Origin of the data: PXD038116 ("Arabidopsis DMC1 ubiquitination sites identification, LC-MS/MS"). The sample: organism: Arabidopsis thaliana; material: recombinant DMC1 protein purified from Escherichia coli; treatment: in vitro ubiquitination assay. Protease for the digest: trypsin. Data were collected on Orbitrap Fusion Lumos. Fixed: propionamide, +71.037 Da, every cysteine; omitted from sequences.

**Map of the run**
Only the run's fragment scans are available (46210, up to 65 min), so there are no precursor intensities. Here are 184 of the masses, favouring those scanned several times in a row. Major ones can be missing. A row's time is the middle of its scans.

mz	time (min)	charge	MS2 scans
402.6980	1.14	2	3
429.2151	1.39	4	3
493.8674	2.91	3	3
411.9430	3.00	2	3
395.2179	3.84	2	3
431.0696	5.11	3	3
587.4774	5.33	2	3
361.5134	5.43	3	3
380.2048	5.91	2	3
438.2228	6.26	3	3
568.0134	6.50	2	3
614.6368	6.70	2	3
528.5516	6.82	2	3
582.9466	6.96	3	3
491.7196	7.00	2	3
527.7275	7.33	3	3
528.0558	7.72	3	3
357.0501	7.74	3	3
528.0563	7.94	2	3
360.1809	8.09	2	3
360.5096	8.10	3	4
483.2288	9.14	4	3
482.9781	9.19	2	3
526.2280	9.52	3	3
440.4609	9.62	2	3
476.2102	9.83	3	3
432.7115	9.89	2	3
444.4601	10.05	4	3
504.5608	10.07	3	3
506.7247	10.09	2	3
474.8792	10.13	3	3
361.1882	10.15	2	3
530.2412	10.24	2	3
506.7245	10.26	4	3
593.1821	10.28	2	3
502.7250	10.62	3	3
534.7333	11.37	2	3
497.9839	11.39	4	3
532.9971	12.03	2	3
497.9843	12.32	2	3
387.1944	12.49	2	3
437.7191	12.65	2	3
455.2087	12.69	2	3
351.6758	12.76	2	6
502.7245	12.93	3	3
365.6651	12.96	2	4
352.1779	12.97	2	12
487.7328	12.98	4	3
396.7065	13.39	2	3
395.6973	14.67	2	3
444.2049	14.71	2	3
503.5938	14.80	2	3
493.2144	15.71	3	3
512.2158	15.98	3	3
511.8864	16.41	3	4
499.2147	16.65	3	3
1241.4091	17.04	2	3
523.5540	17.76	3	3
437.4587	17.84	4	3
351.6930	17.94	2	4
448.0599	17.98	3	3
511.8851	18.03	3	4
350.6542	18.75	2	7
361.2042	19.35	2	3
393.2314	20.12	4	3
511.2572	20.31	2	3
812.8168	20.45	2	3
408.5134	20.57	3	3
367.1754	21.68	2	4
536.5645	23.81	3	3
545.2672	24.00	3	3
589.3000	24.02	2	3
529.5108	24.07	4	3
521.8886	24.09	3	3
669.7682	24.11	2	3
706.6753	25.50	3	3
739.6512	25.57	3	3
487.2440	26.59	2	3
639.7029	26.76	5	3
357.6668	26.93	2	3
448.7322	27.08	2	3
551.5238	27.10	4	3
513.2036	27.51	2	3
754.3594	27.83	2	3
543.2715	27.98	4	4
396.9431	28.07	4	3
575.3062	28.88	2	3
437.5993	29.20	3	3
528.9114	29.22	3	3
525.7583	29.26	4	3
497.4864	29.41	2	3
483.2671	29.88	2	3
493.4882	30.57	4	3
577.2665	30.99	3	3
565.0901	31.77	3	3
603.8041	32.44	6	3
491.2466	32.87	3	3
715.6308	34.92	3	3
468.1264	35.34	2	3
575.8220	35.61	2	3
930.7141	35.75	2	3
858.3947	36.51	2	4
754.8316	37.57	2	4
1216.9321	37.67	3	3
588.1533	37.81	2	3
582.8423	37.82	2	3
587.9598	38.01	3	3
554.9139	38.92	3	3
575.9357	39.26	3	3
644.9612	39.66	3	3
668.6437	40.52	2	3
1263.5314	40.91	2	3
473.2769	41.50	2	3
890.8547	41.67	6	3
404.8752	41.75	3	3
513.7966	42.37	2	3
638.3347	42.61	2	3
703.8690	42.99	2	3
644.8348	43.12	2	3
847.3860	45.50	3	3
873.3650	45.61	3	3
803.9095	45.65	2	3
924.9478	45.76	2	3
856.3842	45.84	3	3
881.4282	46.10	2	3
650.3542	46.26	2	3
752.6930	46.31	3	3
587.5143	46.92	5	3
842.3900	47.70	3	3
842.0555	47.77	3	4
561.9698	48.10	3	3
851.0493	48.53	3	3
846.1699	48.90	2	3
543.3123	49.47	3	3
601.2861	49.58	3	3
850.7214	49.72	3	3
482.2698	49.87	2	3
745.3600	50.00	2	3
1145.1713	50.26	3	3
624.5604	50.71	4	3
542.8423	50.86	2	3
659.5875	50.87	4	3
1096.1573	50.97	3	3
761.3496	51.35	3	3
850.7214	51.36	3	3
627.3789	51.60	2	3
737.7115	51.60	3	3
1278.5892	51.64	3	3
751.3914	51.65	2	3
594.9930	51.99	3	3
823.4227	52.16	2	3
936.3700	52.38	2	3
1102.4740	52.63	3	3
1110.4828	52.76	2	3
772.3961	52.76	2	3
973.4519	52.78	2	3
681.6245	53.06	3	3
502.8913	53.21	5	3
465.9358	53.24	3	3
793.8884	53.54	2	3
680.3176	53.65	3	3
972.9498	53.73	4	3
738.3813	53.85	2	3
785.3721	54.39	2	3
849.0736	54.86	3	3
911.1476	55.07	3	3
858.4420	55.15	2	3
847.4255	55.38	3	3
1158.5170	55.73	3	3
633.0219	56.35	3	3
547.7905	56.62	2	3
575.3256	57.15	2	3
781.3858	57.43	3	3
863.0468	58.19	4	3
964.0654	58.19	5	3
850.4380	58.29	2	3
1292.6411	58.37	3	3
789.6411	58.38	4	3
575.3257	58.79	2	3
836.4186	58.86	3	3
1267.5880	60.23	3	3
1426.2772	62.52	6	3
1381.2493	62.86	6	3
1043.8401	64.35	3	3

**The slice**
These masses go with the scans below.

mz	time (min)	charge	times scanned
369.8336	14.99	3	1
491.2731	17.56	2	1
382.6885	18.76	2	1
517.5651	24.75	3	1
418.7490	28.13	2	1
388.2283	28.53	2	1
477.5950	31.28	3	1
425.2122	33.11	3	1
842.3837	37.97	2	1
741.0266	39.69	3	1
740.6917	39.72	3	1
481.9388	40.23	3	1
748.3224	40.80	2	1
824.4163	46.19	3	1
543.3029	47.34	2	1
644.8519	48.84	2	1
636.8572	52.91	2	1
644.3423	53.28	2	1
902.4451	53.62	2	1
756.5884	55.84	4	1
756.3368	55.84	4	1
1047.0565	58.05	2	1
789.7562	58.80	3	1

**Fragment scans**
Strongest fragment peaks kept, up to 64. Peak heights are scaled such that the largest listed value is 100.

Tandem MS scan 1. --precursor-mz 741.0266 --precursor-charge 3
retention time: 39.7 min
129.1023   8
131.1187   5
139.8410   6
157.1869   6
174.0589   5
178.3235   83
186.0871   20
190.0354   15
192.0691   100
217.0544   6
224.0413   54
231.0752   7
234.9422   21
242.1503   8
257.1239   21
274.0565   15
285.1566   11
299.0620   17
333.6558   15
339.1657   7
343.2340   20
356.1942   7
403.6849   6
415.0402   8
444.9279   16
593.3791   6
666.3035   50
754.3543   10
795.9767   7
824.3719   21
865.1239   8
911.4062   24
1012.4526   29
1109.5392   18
Hits:
  ANAVLLHSCEVTSGTPGCYR selected as M+1 (prob. 90%)
Matched peaks: b2 (186.09), b3 (257.12), int NAV (285.16), y5^2+ (333.66), b4-NH3 (339.17), b4 (356.19), y7-H2O^2+ (403.68), y5 (666.30), y7 (824.37), y8 (911.41), y9 (1012.45), b10 (1109.54)

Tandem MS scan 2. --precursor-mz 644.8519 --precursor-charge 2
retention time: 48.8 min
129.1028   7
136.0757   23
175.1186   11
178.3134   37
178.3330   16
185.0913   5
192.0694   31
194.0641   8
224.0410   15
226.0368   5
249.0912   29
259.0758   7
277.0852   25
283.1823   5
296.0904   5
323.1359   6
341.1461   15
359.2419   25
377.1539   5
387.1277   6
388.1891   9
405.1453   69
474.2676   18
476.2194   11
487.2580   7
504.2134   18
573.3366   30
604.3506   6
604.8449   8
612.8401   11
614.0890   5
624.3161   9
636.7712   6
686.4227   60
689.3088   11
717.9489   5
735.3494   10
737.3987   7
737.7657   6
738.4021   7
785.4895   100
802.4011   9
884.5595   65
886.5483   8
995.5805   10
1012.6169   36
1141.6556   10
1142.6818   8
Hits:
  M(+15.99)EQVVIVDAIR (prob. 99%)
Matched peaks: y1 (175.12), a2 (249.09), b2-H2O (259.08), b2 (277.09), b3-CH4SO (341.15), y3 (359.24), a3 (377.15), b3 (405.15), y4 (474.27), a4 (476.22), b4 (504.21), y5 (573.34), y6 (686.42), y7 (785.49), y8 (884.56), y9-NH3 (995.58), y9 (1012.62), y10 (1141.66)

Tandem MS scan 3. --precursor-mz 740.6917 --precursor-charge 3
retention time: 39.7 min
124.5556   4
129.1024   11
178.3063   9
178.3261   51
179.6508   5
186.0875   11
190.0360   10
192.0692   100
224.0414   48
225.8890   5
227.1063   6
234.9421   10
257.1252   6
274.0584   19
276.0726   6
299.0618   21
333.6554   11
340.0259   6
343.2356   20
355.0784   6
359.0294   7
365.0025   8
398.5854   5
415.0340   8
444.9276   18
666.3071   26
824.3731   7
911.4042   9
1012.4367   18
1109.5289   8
Hits:
  ANAVLLHSCEVTSGTPGCYR (prob. 90%)
Matched peaks: b2 (186.09), b3 (257.13), y5^2+ (333.66), y5 (666.31), y7 (824.37), y8 (911.40)

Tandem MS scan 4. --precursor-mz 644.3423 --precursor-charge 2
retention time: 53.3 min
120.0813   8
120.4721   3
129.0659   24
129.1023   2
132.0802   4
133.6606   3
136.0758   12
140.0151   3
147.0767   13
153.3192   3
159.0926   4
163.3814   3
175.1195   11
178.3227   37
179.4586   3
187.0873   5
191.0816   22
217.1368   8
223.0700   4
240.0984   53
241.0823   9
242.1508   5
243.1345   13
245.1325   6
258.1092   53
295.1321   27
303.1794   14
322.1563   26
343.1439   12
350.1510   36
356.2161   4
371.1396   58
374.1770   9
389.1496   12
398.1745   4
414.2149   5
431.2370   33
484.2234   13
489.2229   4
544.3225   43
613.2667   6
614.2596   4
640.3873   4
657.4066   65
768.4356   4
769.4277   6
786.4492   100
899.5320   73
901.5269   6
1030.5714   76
Hits:
  EQMLELLQQR (prob. 99%)
Matched peaks: y1 (175.12), int ML-CO (217.14), b2-H2O (240.10), b2-NH3 (241.08), int LQ (242.15), int LE (243.13), int ML (245.13), b2 (258.11), y2 (303.18), int LEL (356.22), b3-H2O (371.14), int MLE (374.18), b3 (389.15), y3-NH3 (414.21), y3 (431.24), b4-H2O (484.22), y4 (544.32), b5-H2O (613.27), y5 (657.41), y6-H2O (768.44), y6-NH3 (769.43), y6 (786.45), y7 (899.53), y8 (1030.57)

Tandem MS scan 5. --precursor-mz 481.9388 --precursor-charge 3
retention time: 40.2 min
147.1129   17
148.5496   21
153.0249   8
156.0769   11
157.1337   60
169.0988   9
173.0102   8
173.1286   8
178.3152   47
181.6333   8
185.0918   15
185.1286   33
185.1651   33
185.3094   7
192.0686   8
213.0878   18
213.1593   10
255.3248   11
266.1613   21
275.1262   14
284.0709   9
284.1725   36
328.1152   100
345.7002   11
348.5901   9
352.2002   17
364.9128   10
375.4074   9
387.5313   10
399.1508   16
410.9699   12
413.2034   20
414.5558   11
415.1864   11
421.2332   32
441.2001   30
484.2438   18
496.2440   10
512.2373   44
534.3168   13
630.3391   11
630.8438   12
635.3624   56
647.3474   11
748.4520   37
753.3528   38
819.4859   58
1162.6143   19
Hits:
  IAPDDIAITLHHK (prob. 99%)
Matched peaks: y1 (147.11), a2 (157.13), b2 (185.13), y2-H2O (266.16), y2 (284.17), int PDD (328.12), int TLH (352.20), int APDD (399.15), int DDIA (415.19), y3 (421.23), int PDDI (441.20), a5 (484.24), b5 (512.24), y4 (534.32), y11^2+ (630.34), y11^2+ 13C (630.84), y5 (635.36), y6 (748.45), y7 (819.49), y10 (1162.61)

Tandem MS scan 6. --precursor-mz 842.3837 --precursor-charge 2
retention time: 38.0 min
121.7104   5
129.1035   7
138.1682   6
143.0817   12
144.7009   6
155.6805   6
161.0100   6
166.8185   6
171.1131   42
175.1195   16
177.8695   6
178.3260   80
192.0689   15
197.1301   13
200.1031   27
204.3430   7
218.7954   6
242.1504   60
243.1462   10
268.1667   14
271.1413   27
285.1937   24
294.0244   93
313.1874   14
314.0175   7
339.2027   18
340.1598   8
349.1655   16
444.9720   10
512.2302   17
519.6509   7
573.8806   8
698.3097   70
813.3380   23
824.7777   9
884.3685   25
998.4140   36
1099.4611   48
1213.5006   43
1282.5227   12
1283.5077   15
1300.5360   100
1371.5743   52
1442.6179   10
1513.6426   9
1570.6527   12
Hits:
  IGAAASNTNADWYCR (prob. 99%)
Matched peaks: int AA (143.08), b2 (171.11), y1 (175.12), int GAA (200.10), b3 (242.15), int GAAA (271.14), a4 (285.19), b4 (313.19), y2 (349.17), y3 (512.23), y4 (698.31), y5 (813.34), y6 (884.37), y7 (998.41), y8 (1099.46), y9 (1213.50), y10-H2O (1282.52), y10-NH3 (1283.51), y10 (1300.54), y11 (1371.57), y12 (1442.62), y13 (1513.64), y14 (1570.65)

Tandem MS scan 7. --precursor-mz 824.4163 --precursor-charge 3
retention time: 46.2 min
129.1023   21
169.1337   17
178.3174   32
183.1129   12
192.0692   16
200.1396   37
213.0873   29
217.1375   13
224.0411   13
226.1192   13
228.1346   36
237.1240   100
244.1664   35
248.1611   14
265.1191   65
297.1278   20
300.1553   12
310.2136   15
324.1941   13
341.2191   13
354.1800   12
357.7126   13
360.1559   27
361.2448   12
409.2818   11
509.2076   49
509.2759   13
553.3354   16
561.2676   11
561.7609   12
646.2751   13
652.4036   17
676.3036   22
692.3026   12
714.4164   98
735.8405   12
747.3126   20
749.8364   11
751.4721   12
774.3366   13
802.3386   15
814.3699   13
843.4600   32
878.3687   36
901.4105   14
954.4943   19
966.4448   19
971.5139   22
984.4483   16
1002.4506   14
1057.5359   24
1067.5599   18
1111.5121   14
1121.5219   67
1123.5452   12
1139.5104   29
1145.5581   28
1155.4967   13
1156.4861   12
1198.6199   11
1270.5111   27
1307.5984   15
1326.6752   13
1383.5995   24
Hits:
  DKPVIVVDGSGMQCQEPANALTK (prob. 99%)
Matched peaks: y1-H2O (129.10), b2-H2O (226.12), y2 (248.16), int PVI (310.21), int PANA (354.18), y7^2+ (357.71), y3 (361.24), int PVIV (409.28), b5 (553.34), b6 (652.40), y7 (714.42), b7 (751.47), y8 (843.46), y17-H2O^2+ (901.41), y9-NH3 (954.49), y9 (971.51), y10 (1145.56), b12 (1198.62), b13 (1326.68)

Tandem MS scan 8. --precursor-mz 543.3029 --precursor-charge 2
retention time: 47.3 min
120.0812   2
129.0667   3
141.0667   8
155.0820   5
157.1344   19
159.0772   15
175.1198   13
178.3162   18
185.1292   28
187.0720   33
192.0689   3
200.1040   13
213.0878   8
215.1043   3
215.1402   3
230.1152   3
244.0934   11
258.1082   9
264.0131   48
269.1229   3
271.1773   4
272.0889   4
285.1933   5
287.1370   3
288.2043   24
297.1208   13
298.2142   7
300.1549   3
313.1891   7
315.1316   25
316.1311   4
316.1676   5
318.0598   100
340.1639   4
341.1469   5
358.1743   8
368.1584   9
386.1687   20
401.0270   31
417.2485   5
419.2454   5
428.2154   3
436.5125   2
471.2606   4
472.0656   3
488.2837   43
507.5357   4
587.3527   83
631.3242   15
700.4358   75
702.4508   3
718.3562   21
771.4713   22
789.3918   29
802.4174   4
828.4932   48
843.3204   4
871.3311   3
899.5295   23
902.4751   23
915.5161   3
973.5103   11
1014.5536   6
Hits:
  ADAGAIVAQ(+0.98)LR (prob. 99%)
Matched peaks: int AG (129.07), int AI-CO (157.13), a2 (159.08), y1 (175.12), int AI (185.13), b2 (187.07), int AGA (200.10), a3 (230.12), int DAG (244.09), b3 (258.11), y2-NH3 (271.18), a4 (287.14), y2 (288.20), b4-H2O (297.12), int VAQ(+0.98) (300.15), int AGAI (313.19), b4 (315.13), a5 (358.17), b5-H2O (368.16), b5 (386.17), y3 (417.25), y4-NH3 (471.26), y4 (488.28), y5 (587.35), y6 (700.44), y7 (771.47), y8 (828.49), y9 (899.53), y10 (1014.55)

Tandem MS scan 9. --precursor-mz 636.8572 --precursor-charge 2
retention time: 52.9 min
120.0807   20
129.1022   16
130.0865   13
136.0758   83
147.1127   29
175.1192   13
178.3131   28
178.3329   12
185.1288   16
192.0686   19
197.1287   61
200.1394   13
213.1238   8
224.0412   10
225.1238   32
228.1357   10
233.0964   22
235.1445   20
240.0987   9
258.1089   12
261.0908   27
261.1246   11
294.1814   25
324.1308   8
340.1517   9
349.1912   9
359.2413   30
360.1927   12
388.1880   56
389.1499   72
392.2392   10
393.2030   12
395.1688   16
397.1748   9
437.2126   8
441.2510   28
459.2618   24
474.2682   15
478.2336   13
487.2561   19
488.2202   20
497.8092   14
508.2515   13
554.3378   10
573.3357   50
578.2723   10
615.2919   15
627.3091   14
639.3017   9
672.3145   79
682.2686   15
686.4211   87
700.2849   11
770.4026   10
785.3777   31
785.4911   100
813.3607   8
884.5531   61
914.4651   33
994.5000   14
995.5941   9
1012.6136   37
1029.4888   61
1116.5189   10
Against scan 2, the neutral mass is about 15.99 Da lighter. Recurring here: that scan's y1, y3, y4, y5, y6, y7, y8 and y9. Shifted by that mass: that scan's b2 to 261.09, b3 to 389.15, b4 to 488.22.
Hits:
  MEQVVIVDAIR (prob. 99%)
Matched peaks: y1 (175.12), a2 (233.10), b2 (261.09), y3 (359.24), b3 (389.15), y4 (474.27), b4 (488.22), y9-H2O^2+ (497.81), y5 (573.34), y6 (686.42), y7 (785.49), y8 (884.55), b8 (914.47), y9-NH3 (995.59), y9 (1012.61)

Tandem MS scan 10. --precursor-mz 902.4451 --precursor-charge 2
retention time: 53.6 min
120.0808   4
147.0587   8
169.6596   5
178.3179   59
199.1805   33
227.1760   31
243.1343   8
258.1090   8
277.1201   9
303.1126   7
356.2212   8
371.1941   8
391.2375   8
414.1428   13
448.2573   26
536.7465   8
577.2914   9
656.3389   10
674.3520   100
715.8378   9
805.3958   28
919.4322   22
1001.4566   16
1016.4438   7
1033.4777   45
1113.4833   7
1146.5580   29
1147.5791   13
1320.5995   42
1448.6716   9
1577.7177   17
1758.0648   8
Hits:
  ILEQCLNNMPEGPFK (prob. 99%)
Matched peaks: imm F (120.08), a2 (199.18), b2 (227.18), int LE (243.13), int EQ (258.11), int QC (303.11), b3 (356.22), int LEQ (371.19), y3 (391.24), y4 (448.26), y5 (577.29), y6-H2O (656.34), y6 (674.35), y12-H2O^2+ (715.84), y7 (805.40), y8 (919.43), y9-NH3 (1016.44), y9 (1033.48), y10 (1146.56), y11 (1320.60), y12 (1448.67), y13 (1577.72)

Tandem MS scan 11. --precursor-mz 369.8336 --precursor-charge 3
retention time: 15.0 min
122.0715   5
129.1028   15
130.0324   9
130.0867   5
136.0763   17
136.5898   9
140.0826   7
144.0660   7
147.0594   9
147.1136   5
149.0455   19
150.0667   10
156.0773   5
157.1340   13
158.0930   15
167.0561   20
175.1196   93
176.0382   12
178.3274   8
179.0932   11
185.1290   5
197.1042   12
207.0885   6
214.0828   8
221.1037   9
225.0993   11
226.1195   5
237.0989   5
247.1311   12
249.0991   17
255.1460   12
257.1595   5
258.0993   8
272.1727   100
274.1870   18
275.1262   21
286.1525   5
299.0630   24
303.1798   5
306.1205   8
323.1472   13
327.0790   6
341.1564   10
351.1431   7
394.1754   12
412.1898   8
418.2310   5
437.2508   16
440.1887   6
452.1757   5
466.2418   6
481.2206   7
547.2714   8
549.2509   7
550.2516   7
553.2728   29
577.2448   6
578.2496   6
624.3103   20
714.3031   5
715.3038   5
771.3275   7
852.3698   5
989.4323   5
Hits:
  QHGCCYVR (prob. 99%)
Matched peaks: imm Y (136.08), y1-NH3 (158.09), y1 (175.12), b4^2+ (249.10), y2-NH3 (257.16), y2 (274.19), b3-NH3 (306.12), b3 (323.15), y3 (437.25)

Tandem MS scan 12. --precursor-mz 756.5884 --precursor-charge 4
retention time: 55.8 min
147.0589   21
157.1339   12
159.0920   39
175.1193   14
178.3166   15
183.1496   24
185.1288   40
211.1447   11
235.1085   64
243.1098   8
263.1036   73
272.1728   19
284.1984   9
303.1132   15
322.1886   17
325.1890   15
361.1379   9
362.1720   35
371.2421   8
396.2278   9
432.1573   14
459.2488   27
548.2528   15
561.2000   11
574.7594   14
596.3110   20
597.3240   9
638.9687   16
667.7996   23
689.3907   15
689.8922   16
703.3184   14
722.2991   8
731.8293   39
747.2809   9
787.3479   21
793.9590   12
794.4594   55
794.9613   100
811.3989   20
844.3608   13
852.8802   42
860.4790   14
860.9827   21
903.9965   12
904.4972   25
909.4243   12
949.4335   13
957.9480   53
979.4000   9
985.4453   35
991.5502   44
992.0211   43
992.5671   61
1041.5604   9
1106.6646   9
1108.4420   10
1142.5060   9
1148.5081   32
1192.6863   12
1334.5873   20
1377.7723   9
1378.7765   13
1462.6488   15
Hits:
  DFVWCQEEPLNQGAWYCSQHHFR selected as M+1 (prob. 99%)
Matched peaks: imm W (159.09), y1 (175.12), int PL-CO (183.15), int PL (211.14), a2 (235.11), int NQ (243.11), b2 (263.10), int CQ (303.11), y2 (322.19), int PLN (325.19), b3 (362.17), int CQE (432.16), y3 (459.25), b4 (548.25), int CQEE (561.20), y8^2+ (574.76), y4 (596.31), y15^3+ (638.97), y9^2+ (667.80), y10^2+ (703.32), b5 (722.30), y11^2+ (731.83), y12-NH3^2+ (787.35), y6 (811.40), y13-NH3^2+ (844.36), y13^2+ (852.88), y14^2+ (909.42), y15-NH3^2+ (949.43), y15^2+ (957.95), b7 (979.40), y7 (985.45), b8 (1108.44), y18-NH3^2+ (1142.51), y8 (1148.51), y9 (1334.59), y11 (1462.65)

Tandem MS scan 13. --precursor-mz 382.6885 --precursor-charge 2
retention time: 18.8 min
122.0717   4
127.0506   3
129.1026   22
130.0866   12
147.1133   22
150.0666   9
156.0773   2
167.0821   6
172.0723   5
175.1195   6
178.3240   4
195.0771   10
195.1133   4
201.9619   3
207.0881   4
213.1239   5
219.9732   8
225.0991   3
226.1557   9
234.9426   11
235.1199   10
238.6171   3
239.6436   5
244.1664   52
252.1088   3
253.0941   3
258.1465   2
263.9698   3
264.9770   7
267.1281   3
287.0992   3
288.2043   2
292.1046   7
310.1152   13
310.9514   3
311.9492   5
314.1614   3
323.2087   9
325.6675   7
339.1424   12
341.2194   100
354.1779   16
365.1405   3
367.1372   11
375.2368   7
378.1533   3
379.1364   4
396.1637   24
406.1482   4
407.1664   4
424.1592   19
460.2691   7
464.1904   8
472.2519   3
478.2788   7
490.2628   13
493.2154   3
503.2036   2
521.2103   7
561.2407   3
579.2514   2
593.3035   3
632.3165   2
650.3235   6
Hits:
  GGGDHPPK (prob. 99%)
Matched peaks: y1-H2O (129.10), y1-NH3 (130.09), y1 (147.11), b3 (172.07), int PP (195.11), int DH-CO (225.10), y2-H2O (226.16), int HP (235.12), y4^2+ (239.64), y2 (244.17), int DH (253.09), b4 (287.10), int GDH (310.12), y3-H2O (323.21), y6^2+ (325.67), y3 (341.22), y7^2+ (354.18), int GGDH (367.14), a5 (396.16), b5-H2O (406.15), int GDHP (407.17), b5 (424.16), y4-H2O (460.27), y4 (478.28), a6 (493.22), b6-H2O (503.20), b6 (521.21), y5 (593.30), y6-H2O (632.32), y6 (650.32)

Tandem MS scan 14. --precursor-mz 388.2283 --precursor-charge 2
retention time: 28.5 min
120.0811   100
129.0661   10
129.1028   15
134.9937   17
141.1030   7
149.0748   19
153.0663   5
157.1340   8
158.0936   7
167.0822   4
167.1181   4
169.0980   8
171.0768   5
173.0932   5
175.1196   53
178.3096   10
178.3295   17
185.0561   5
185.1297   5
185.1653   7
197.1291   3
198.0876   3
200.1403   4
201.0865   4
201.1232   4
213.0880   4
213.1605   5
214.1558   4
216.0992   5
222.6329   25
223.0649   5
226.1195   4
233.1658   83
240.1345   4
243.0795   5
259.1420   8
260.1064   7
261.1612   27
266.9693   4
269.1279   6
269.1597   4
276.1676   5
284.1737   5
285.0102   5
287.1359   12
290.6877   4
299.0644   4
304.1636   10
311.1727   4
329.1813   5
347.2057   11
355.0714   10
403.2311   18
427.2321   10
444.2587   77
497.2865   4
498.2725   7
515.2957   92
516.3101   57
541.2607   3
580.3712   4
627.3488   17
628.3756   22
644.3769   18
Hits:
  FLAPATR (prob. 99%)
Matched peaks: imm F (120.08), int AP-CO (141.10), int LA-CO (157.13), y1-NH3 (158.09), int AP (169.10), int AT (173.09), y1 (175.12), int LA (185.13), y4^2+ (222.63), a2 (233.17), int APA (240.13), y2-NH3 (259.14), b2 (261.16), y2 (276.17), y3 (347.21), y4-NH3 (427.23), y4 (444.26), y5-H2O (497.29), y5-NH3 (498.27), y5 (515.30), y6 (628.38)

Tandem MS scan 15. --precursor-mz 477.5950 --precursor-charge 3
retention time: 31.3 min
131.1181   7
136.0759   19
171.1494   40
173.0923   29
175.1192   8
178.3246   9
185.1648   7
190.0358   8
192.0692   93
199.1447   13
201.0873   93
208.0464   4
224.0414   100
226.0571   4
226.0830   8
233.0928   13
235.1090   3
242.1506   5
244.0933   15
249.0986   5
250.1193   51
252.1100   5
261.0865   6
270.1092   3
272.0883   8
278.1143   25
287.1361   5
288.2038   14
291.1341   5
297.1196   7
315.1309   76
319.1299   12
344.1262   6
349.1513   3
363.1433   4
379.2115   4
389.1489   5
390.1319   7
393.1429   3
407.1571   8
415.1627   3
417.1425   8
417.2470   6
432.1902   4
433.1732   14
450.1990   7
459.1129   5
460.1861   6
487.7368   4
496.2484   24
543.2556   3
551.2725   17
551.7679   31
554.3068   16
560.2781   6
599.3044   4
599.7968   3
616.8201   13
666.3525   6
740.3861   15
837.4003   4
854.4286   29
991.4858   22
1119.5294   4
Hits:
  VVIQHNWHELR (prob. 99%)
Matched peaks: a2 (171.15), y1 (175.12), b2 (199.14), y2 (288.20), int IQH (379.21), y3 (417.25), y7-NH3^2+ (487.74), y7^2+ (496.25), y8-H2O^2+ (551.27), y8-NH3^2+ (551.77), y4 (554.31), y8^2+ (560.28), y9^2+ (616.82), y10^2+ (666.35), y5 (740.39), y6-NH3 (837.40), y6 (854.43), y7 (991.49)

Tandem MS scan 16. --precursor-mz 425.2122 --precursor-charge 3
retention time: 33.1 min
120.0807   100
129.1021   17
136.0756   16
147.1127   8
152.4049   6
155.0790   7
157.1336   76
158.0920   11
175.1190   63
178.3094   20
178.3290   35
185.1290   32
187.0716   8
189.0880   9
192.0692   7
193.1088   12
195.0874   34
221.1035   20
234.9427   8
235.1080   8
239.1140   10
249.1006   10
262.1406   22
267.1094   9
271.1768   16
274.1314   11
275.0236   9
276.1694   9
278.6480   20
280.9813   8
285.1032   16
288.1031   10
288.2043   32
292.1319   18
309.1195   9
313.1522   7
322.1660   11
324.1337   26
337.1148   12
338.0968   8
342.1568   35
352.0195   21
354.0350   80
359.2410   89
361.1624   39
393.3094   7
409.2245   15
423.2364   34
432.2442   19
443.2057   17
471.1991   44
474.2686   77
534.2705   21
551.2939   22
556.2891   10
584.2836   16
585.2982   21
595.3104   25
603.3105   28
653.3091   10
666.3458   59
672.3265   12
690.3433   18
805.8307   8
Hits:
  FGHEISEDALR (prob. 99%)
Matched peaks: imm F (120.08), y1-NH3 (158.09), y1 (175.12), y2-NH3 (271.18), y2 (288.20), int GHE (324.13), b3 (342.16), y3 (359.24), a4 (443.21), b4 (471.20), y4 (474.27), a5 (556.29), b5 (584.28), y5-H2O (585.30), y5 (603.31), b6-H2O (653.31), y6-H2O (672.33), y6 (690.34)

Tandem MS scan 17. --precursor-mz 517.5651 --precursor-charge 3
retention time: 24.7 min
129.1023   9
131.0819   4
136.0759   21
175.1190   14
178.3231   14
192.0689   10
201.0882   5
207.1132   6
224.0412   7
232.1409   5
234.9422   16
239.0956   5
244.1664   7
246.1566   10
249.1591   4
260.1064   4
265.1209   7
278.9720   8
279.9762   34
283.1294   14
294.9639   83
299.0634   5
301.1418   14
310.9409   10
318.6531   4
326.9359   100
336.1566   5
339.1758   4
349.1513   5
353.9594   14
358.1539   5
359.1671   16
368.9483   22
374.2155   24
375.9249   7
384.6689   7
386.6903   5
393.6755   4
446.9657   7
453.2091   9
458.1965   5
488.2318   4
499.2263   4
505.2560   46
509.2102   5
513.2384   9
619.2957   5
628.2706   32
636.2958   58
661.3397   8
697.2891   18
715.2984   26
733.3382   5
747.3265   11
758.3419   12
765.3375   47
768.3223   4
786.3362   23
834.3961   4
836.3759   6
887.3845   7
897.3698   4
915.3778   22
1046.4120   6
Hits:
  SRDPGDSAEMMQAR (prob. 99%)
Matched peaks: y1 (175.12), int AE (201.09), y2 (246.16), int MQ (260.11), y5^2+ (318.65), b7-H2O^2+ (349.15), b7^2+ (358.15), b3 (359.17), y3 (374.22), b8-H2O^2+ (384.67), b8^2+ (393.68), y8-H2O^2+ (453.21), b9^2+ (458.20), y4-NH3 (488.23), y4 (505.26), b5 (513.24), b6 (628.27), y5 (636.30), b7-H2O (697.29), b7 (715.30), y6-H2O (747.33), a8 (758.34), y6 (765.34), b8-H2O (768.32), b8 (786.34), y7 (836.38), a9 (887.38), b9-H2O (897.37), b9 (915.38), b10 (1046.41)

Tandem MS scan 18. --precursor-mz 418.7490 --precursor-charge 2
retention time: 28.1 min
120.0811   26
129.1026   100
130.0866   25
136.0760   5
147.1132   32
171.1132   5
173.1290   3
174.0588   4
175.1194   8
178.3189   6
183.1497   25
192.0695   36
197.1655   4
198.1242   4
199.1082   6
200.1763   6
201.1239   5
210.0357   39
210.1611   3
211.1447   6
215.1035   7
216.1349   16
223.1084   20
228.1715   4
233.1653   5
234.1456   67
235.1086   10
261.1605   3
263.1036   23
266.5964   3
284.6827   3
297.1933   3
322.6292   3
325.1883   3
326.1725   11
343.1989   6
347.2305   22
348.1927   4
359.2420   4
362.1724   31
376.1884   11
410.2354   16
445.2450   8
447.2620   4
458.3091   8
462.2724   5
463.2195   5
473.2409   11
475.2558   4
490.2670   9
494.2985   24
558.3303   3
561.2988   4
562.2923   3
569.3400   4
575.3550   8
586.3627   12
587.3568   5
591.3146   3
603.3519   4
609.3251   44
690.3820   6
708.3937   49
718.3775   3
Hits:
  KVDFLSK (prob. 99%)
Matched peaks: imm F (120.08), y1-H2O (129.10), y1-NH3 (130.09), y1 (147.11), int LS-CO (173.13), a2 (200.18), int LS (201.12), b2-H2O (210.16), b2-NH3 (211.14), int VD (215.10), y2-H2O (216.13), b2 (228.17), int FL-CO (233.17), y2 (234.15), int DF-CO (235.11), int FL (261.16), int DF (263.10), b3-H2O (325.19), b3-NH3 (326.17), b3 (343.20), y3 (347.23), int FLS (348.19), int VDF (362.17), int DFL (376.19), precursor-NH3^2+ (410.24), a4 (462.27), int DFLS (463.22), b4-NH3 (473.24), int VDFL (475.26), b4 (490.27), y4 (494.30), a5 (575.36), y5-H2O (591.31), b5 (603.35), y5 (609.33), b6 (690.38), y6 (708.39)

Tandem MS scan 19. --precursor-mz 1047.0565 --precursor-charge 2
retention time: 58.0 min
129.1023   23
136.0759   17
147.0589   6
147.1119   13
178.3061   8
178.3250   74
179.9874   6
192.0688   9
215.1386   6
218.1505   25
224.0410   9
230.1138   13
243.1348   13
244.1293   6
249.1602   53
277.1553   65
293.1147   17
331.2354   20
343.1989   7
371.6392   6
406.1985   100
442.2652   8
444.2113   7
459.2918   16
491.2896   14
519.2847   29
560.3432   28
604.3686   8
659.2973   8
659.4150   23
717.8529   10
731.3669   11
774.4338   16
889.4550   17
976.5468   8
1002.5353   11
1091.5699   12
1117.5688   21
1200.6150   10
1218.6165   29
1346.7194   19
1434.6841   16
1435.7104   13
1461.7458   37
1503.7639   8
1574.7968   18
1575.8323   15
Hits:
  IYELLDKTDIDDVTQLAK (prob. 99%)
Matched peaks: y1-H2O (129.10), imm Y (136.08), y1 (147.11), int EL-CO (215.14), y2 (218.15), int TQ (230.11), int EL (243.13), int DK (244.13), a2 (249.16), b2 (277.16), int YE (293.11), y3 (331.24), int TQL (343.20), b3 (406.20), y4-NH3 (442.27), int DVTQ (444.21), y4 (459.29), a4 (491.29), b4 (519.28), y5 (560.34), y6 (659.42), b12^2+ (717.85), y13^2+ (731.37), y7 (774.43), y8 (889.46), b8 (976.55), y9 (1002.54), b9 (1091.57), y10 (1117.57), y11-H2O (1200.62), y11 (1218.62), y12 (1346.72), b12 (1434.68), y13 (1461.75), y14 (1574.80)

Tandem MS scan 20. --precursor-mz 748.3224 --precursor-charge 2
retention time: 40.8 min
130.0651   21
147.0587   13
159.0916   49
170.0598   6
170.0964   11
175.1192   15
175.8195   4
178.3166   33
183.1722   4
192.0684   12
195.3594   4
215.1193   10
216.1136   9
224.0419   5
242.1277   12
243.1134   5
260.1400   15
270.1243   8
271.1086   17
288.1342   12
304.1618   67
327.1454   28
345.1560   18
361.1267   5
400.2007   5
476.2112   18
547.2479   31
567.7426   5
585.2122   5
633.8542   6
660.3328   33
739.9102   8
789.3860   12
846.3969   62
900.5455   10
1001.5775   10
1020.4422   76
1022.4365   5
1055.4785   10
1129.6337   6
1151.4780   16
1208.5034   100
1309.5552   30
Hits:
  WTGMCGELAGDER (prob. 99%)
Matched peaks: imm W (159.09), y1 (175.12), a2 (260.14), b2-H2O (270.12), b2 (288.13), y2 (304.16), b3-H2O (327.15), b3 (345.16), y4 (476.21), y5 (547.25), y6 (660.33), y8 (846.40), y10 (1151.48), y11 (1208.50), y12 (1309.56)

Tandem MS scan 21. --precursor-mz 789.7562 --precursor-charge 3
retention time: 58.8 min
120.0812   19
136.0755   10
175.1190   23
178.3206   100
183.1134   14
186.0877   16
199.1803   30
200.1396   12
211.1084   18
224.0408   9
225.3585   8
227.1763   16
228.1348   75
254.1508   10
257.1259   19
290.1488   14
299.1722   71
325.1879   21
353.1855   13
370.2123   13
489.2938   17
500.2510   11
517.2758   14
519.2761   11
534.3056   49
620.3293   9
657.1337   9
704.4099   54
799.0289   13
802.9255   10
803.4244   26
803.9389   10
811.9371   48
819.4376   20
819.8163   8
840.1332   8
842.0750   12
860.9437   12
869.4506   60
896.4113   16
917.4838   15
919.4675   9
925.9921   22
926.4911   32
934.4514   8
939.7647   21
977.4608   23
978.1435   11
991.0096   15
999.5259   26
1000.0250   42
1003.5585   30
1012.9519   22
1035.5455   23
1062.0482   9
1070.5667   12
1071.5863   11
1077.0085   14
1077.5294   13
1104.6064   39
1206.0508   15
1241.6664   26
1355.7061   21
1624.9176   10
Hits:
  LNAAFIDGPINHTAIDGIPVYR (prob. 99%)
Matched peaks: imm F (120.08), imm Y (136.08), y1 (175.12), int NA (186.09), a2 (200.14), b2-NH3 (211.11), b2 (228.13), int NAA (257.13), int AAF (290.15), b3 (299.17), int PIN (325.19), b4-NH3 (353.19), b4 (370.21), b5-NH3 (500.25), b5 (517.28), y4 (534.31), y6 (704.41), y15-H2O^2+ (802.93), y15-NH3^2+ (803.42), y15^2+ (811.94), y7 (819.44), b17^2+ (860.94), y16^2+ (869.45), b18^2+ (917.48), y17^2+ (925.99), y17^2+ 13C (926.49), y18-NH3^2+ (991.01), y18^2+ (999.53), y18^2+ 13C (1000.03), y9 (1003.56), y20-NH3^2+ (1062.05), y20^2+ (1070.57), y10 (1104.61), y11 (1241.67), y12 (1355.71)

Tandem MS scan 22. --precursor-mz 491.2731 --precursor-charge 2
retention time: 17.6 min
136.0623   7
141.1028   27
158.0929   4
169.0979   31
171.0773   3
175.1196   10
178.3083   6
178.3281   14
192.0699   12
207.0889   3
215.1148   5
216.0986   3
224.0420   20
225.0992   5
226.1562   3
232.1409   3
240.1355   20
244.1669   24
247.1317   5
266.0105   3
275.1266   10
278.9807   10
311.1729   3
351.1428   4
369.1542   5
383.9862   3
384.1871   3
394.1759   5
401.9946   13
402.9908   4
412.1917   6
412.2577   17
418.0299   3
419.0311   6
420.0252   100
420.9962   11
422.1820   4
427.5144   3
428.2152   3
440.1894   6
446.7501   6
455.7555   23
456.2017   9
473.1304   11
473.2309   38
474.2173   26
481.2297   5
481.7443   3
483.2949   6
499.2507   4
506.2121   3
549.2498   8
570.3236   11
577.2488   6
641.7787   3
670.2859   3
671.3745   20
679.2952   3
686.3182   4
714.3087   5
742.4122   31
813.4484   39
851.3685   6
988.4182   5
Hits:
  APAATSAPAPK (prob. 99%)
Matched peaks: a2 (141.10), b2 (169.10), y2-H2O (226.16), b3 (240.14), y2 (244.17), b4 (311.17), y4 (412.26), int PAATS (428.22), y10-H2O^2+ (446.75), y10^2+ (455.76), y5 (483.29), b6 (499.25), y6 (570.32), y7 (671.37), y8 (742.41), y9 (813.45)

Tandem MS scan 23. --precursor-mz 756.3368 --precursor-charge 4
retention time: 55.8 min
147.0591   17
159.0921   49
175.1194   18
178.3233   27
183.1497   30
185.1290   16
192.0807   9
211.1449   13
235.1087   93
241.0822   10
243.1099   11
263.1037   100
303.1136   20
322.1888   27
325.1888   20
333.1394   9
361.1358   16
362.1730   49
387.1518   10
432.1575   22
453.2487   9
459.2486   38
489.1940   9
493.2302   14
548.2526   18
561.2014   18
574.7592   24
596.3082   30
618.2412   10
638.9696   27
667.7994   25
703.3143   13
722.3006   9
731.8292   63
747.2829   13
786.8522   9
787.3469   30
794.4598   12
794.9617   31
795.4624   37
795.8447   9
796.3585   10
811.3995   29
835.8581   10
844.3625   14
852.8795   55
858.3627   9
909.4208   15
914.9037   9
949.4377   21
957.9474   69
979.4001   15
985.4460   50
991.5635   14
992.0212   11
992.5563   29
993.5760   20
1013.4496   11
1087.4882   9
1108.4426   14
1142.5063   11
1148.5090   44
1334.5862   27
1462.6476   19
Hits:
  DFVWCQEEPLNQGAWYCSQHHFR (prob. 99%)
Matched peaks: imm W (159.09), y1 (175.12), int PL-CO (183.15), int PL (211.14), a2 (235.11), int NQ (243.11), b2 (263.10), int CQ (303.11), y2 (322.19), int PLN (325.19), int WC-CO (333.14), int WC (361.14), b3 (362.17), int QEE (387.15), int CQE (432.16), int PLNQ (453.25), y3 (459.25), int WCQ (489.19), y7^2+ (493.23), b4 (548.25), int CQEE (561.20), y8^2+ (574.76), y4 (596.31), int WCQE (618.24), y15^3+ (638.97), y9^2+ (667.80), y10^2+ (703.31), b5 (722.30), y11^2+ (731.83), y12-H2O^2+ (786.85), y12-NH3^2+ (787.35), y6 (811.40), y13-NH3^2+ (844.36), y13^2+ (852.88), y14^2+ (909.42), y15-NH3^2+ (949.44), y15^2+ (957.95), b7 (979.40), y7 (985.45), b8 (1108.44), y18-NH3^2+ (1142.51), y8 (1148.51), y9 (1334.59), y11 (1462.65)

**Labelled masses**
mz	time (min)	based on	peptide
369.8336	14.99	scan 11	QHGCCYVR
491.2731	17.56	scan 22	APAATSAPAPK
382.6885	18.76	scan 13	GGGDHPPK
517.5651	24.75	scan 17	SRDPGDSAEMMQAR
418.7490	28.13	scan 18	KVDFLSK
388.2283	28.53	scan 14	FLAPATR
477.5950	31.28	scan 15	VVIQHNWHELR
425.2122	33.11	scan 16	FGHEISEDALR
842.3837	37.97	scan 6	IGAAASNTNADWYCR
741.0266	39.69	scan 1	ANAVLLHSCEVTSGTPGCYR selected as M+1
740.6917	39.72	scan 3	ANAVLLHSCEVTSGTPGCYR
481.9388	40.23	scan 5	IAPDDIAITLHHK
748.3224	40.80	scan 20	WTGMCGELAGDER
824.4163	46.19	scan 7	DKPVIVVDGSGMQCQEPANALTK
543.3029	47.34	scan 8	ADAGAIVAQ(+0.98)LR
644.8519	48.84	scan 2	M(+15.99)EQVVIVDAIR
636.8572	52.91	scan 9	MEQVVIVDAIR
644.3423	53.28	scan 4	EQMLELLQQR
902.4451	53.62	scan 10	ILEQCLNNMPEGPFK
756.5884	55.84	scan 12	DFVWCQEEPLNQGAWYCSQHHFR selected as M+1
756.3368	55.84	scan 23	DFVWCQEEPLNQGAWYCSQHHFR
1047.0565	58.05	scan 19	IYELLDKTDIDDVTQLAK
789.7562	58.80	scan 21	LNAAFIDGPINHTAIDGIPVYR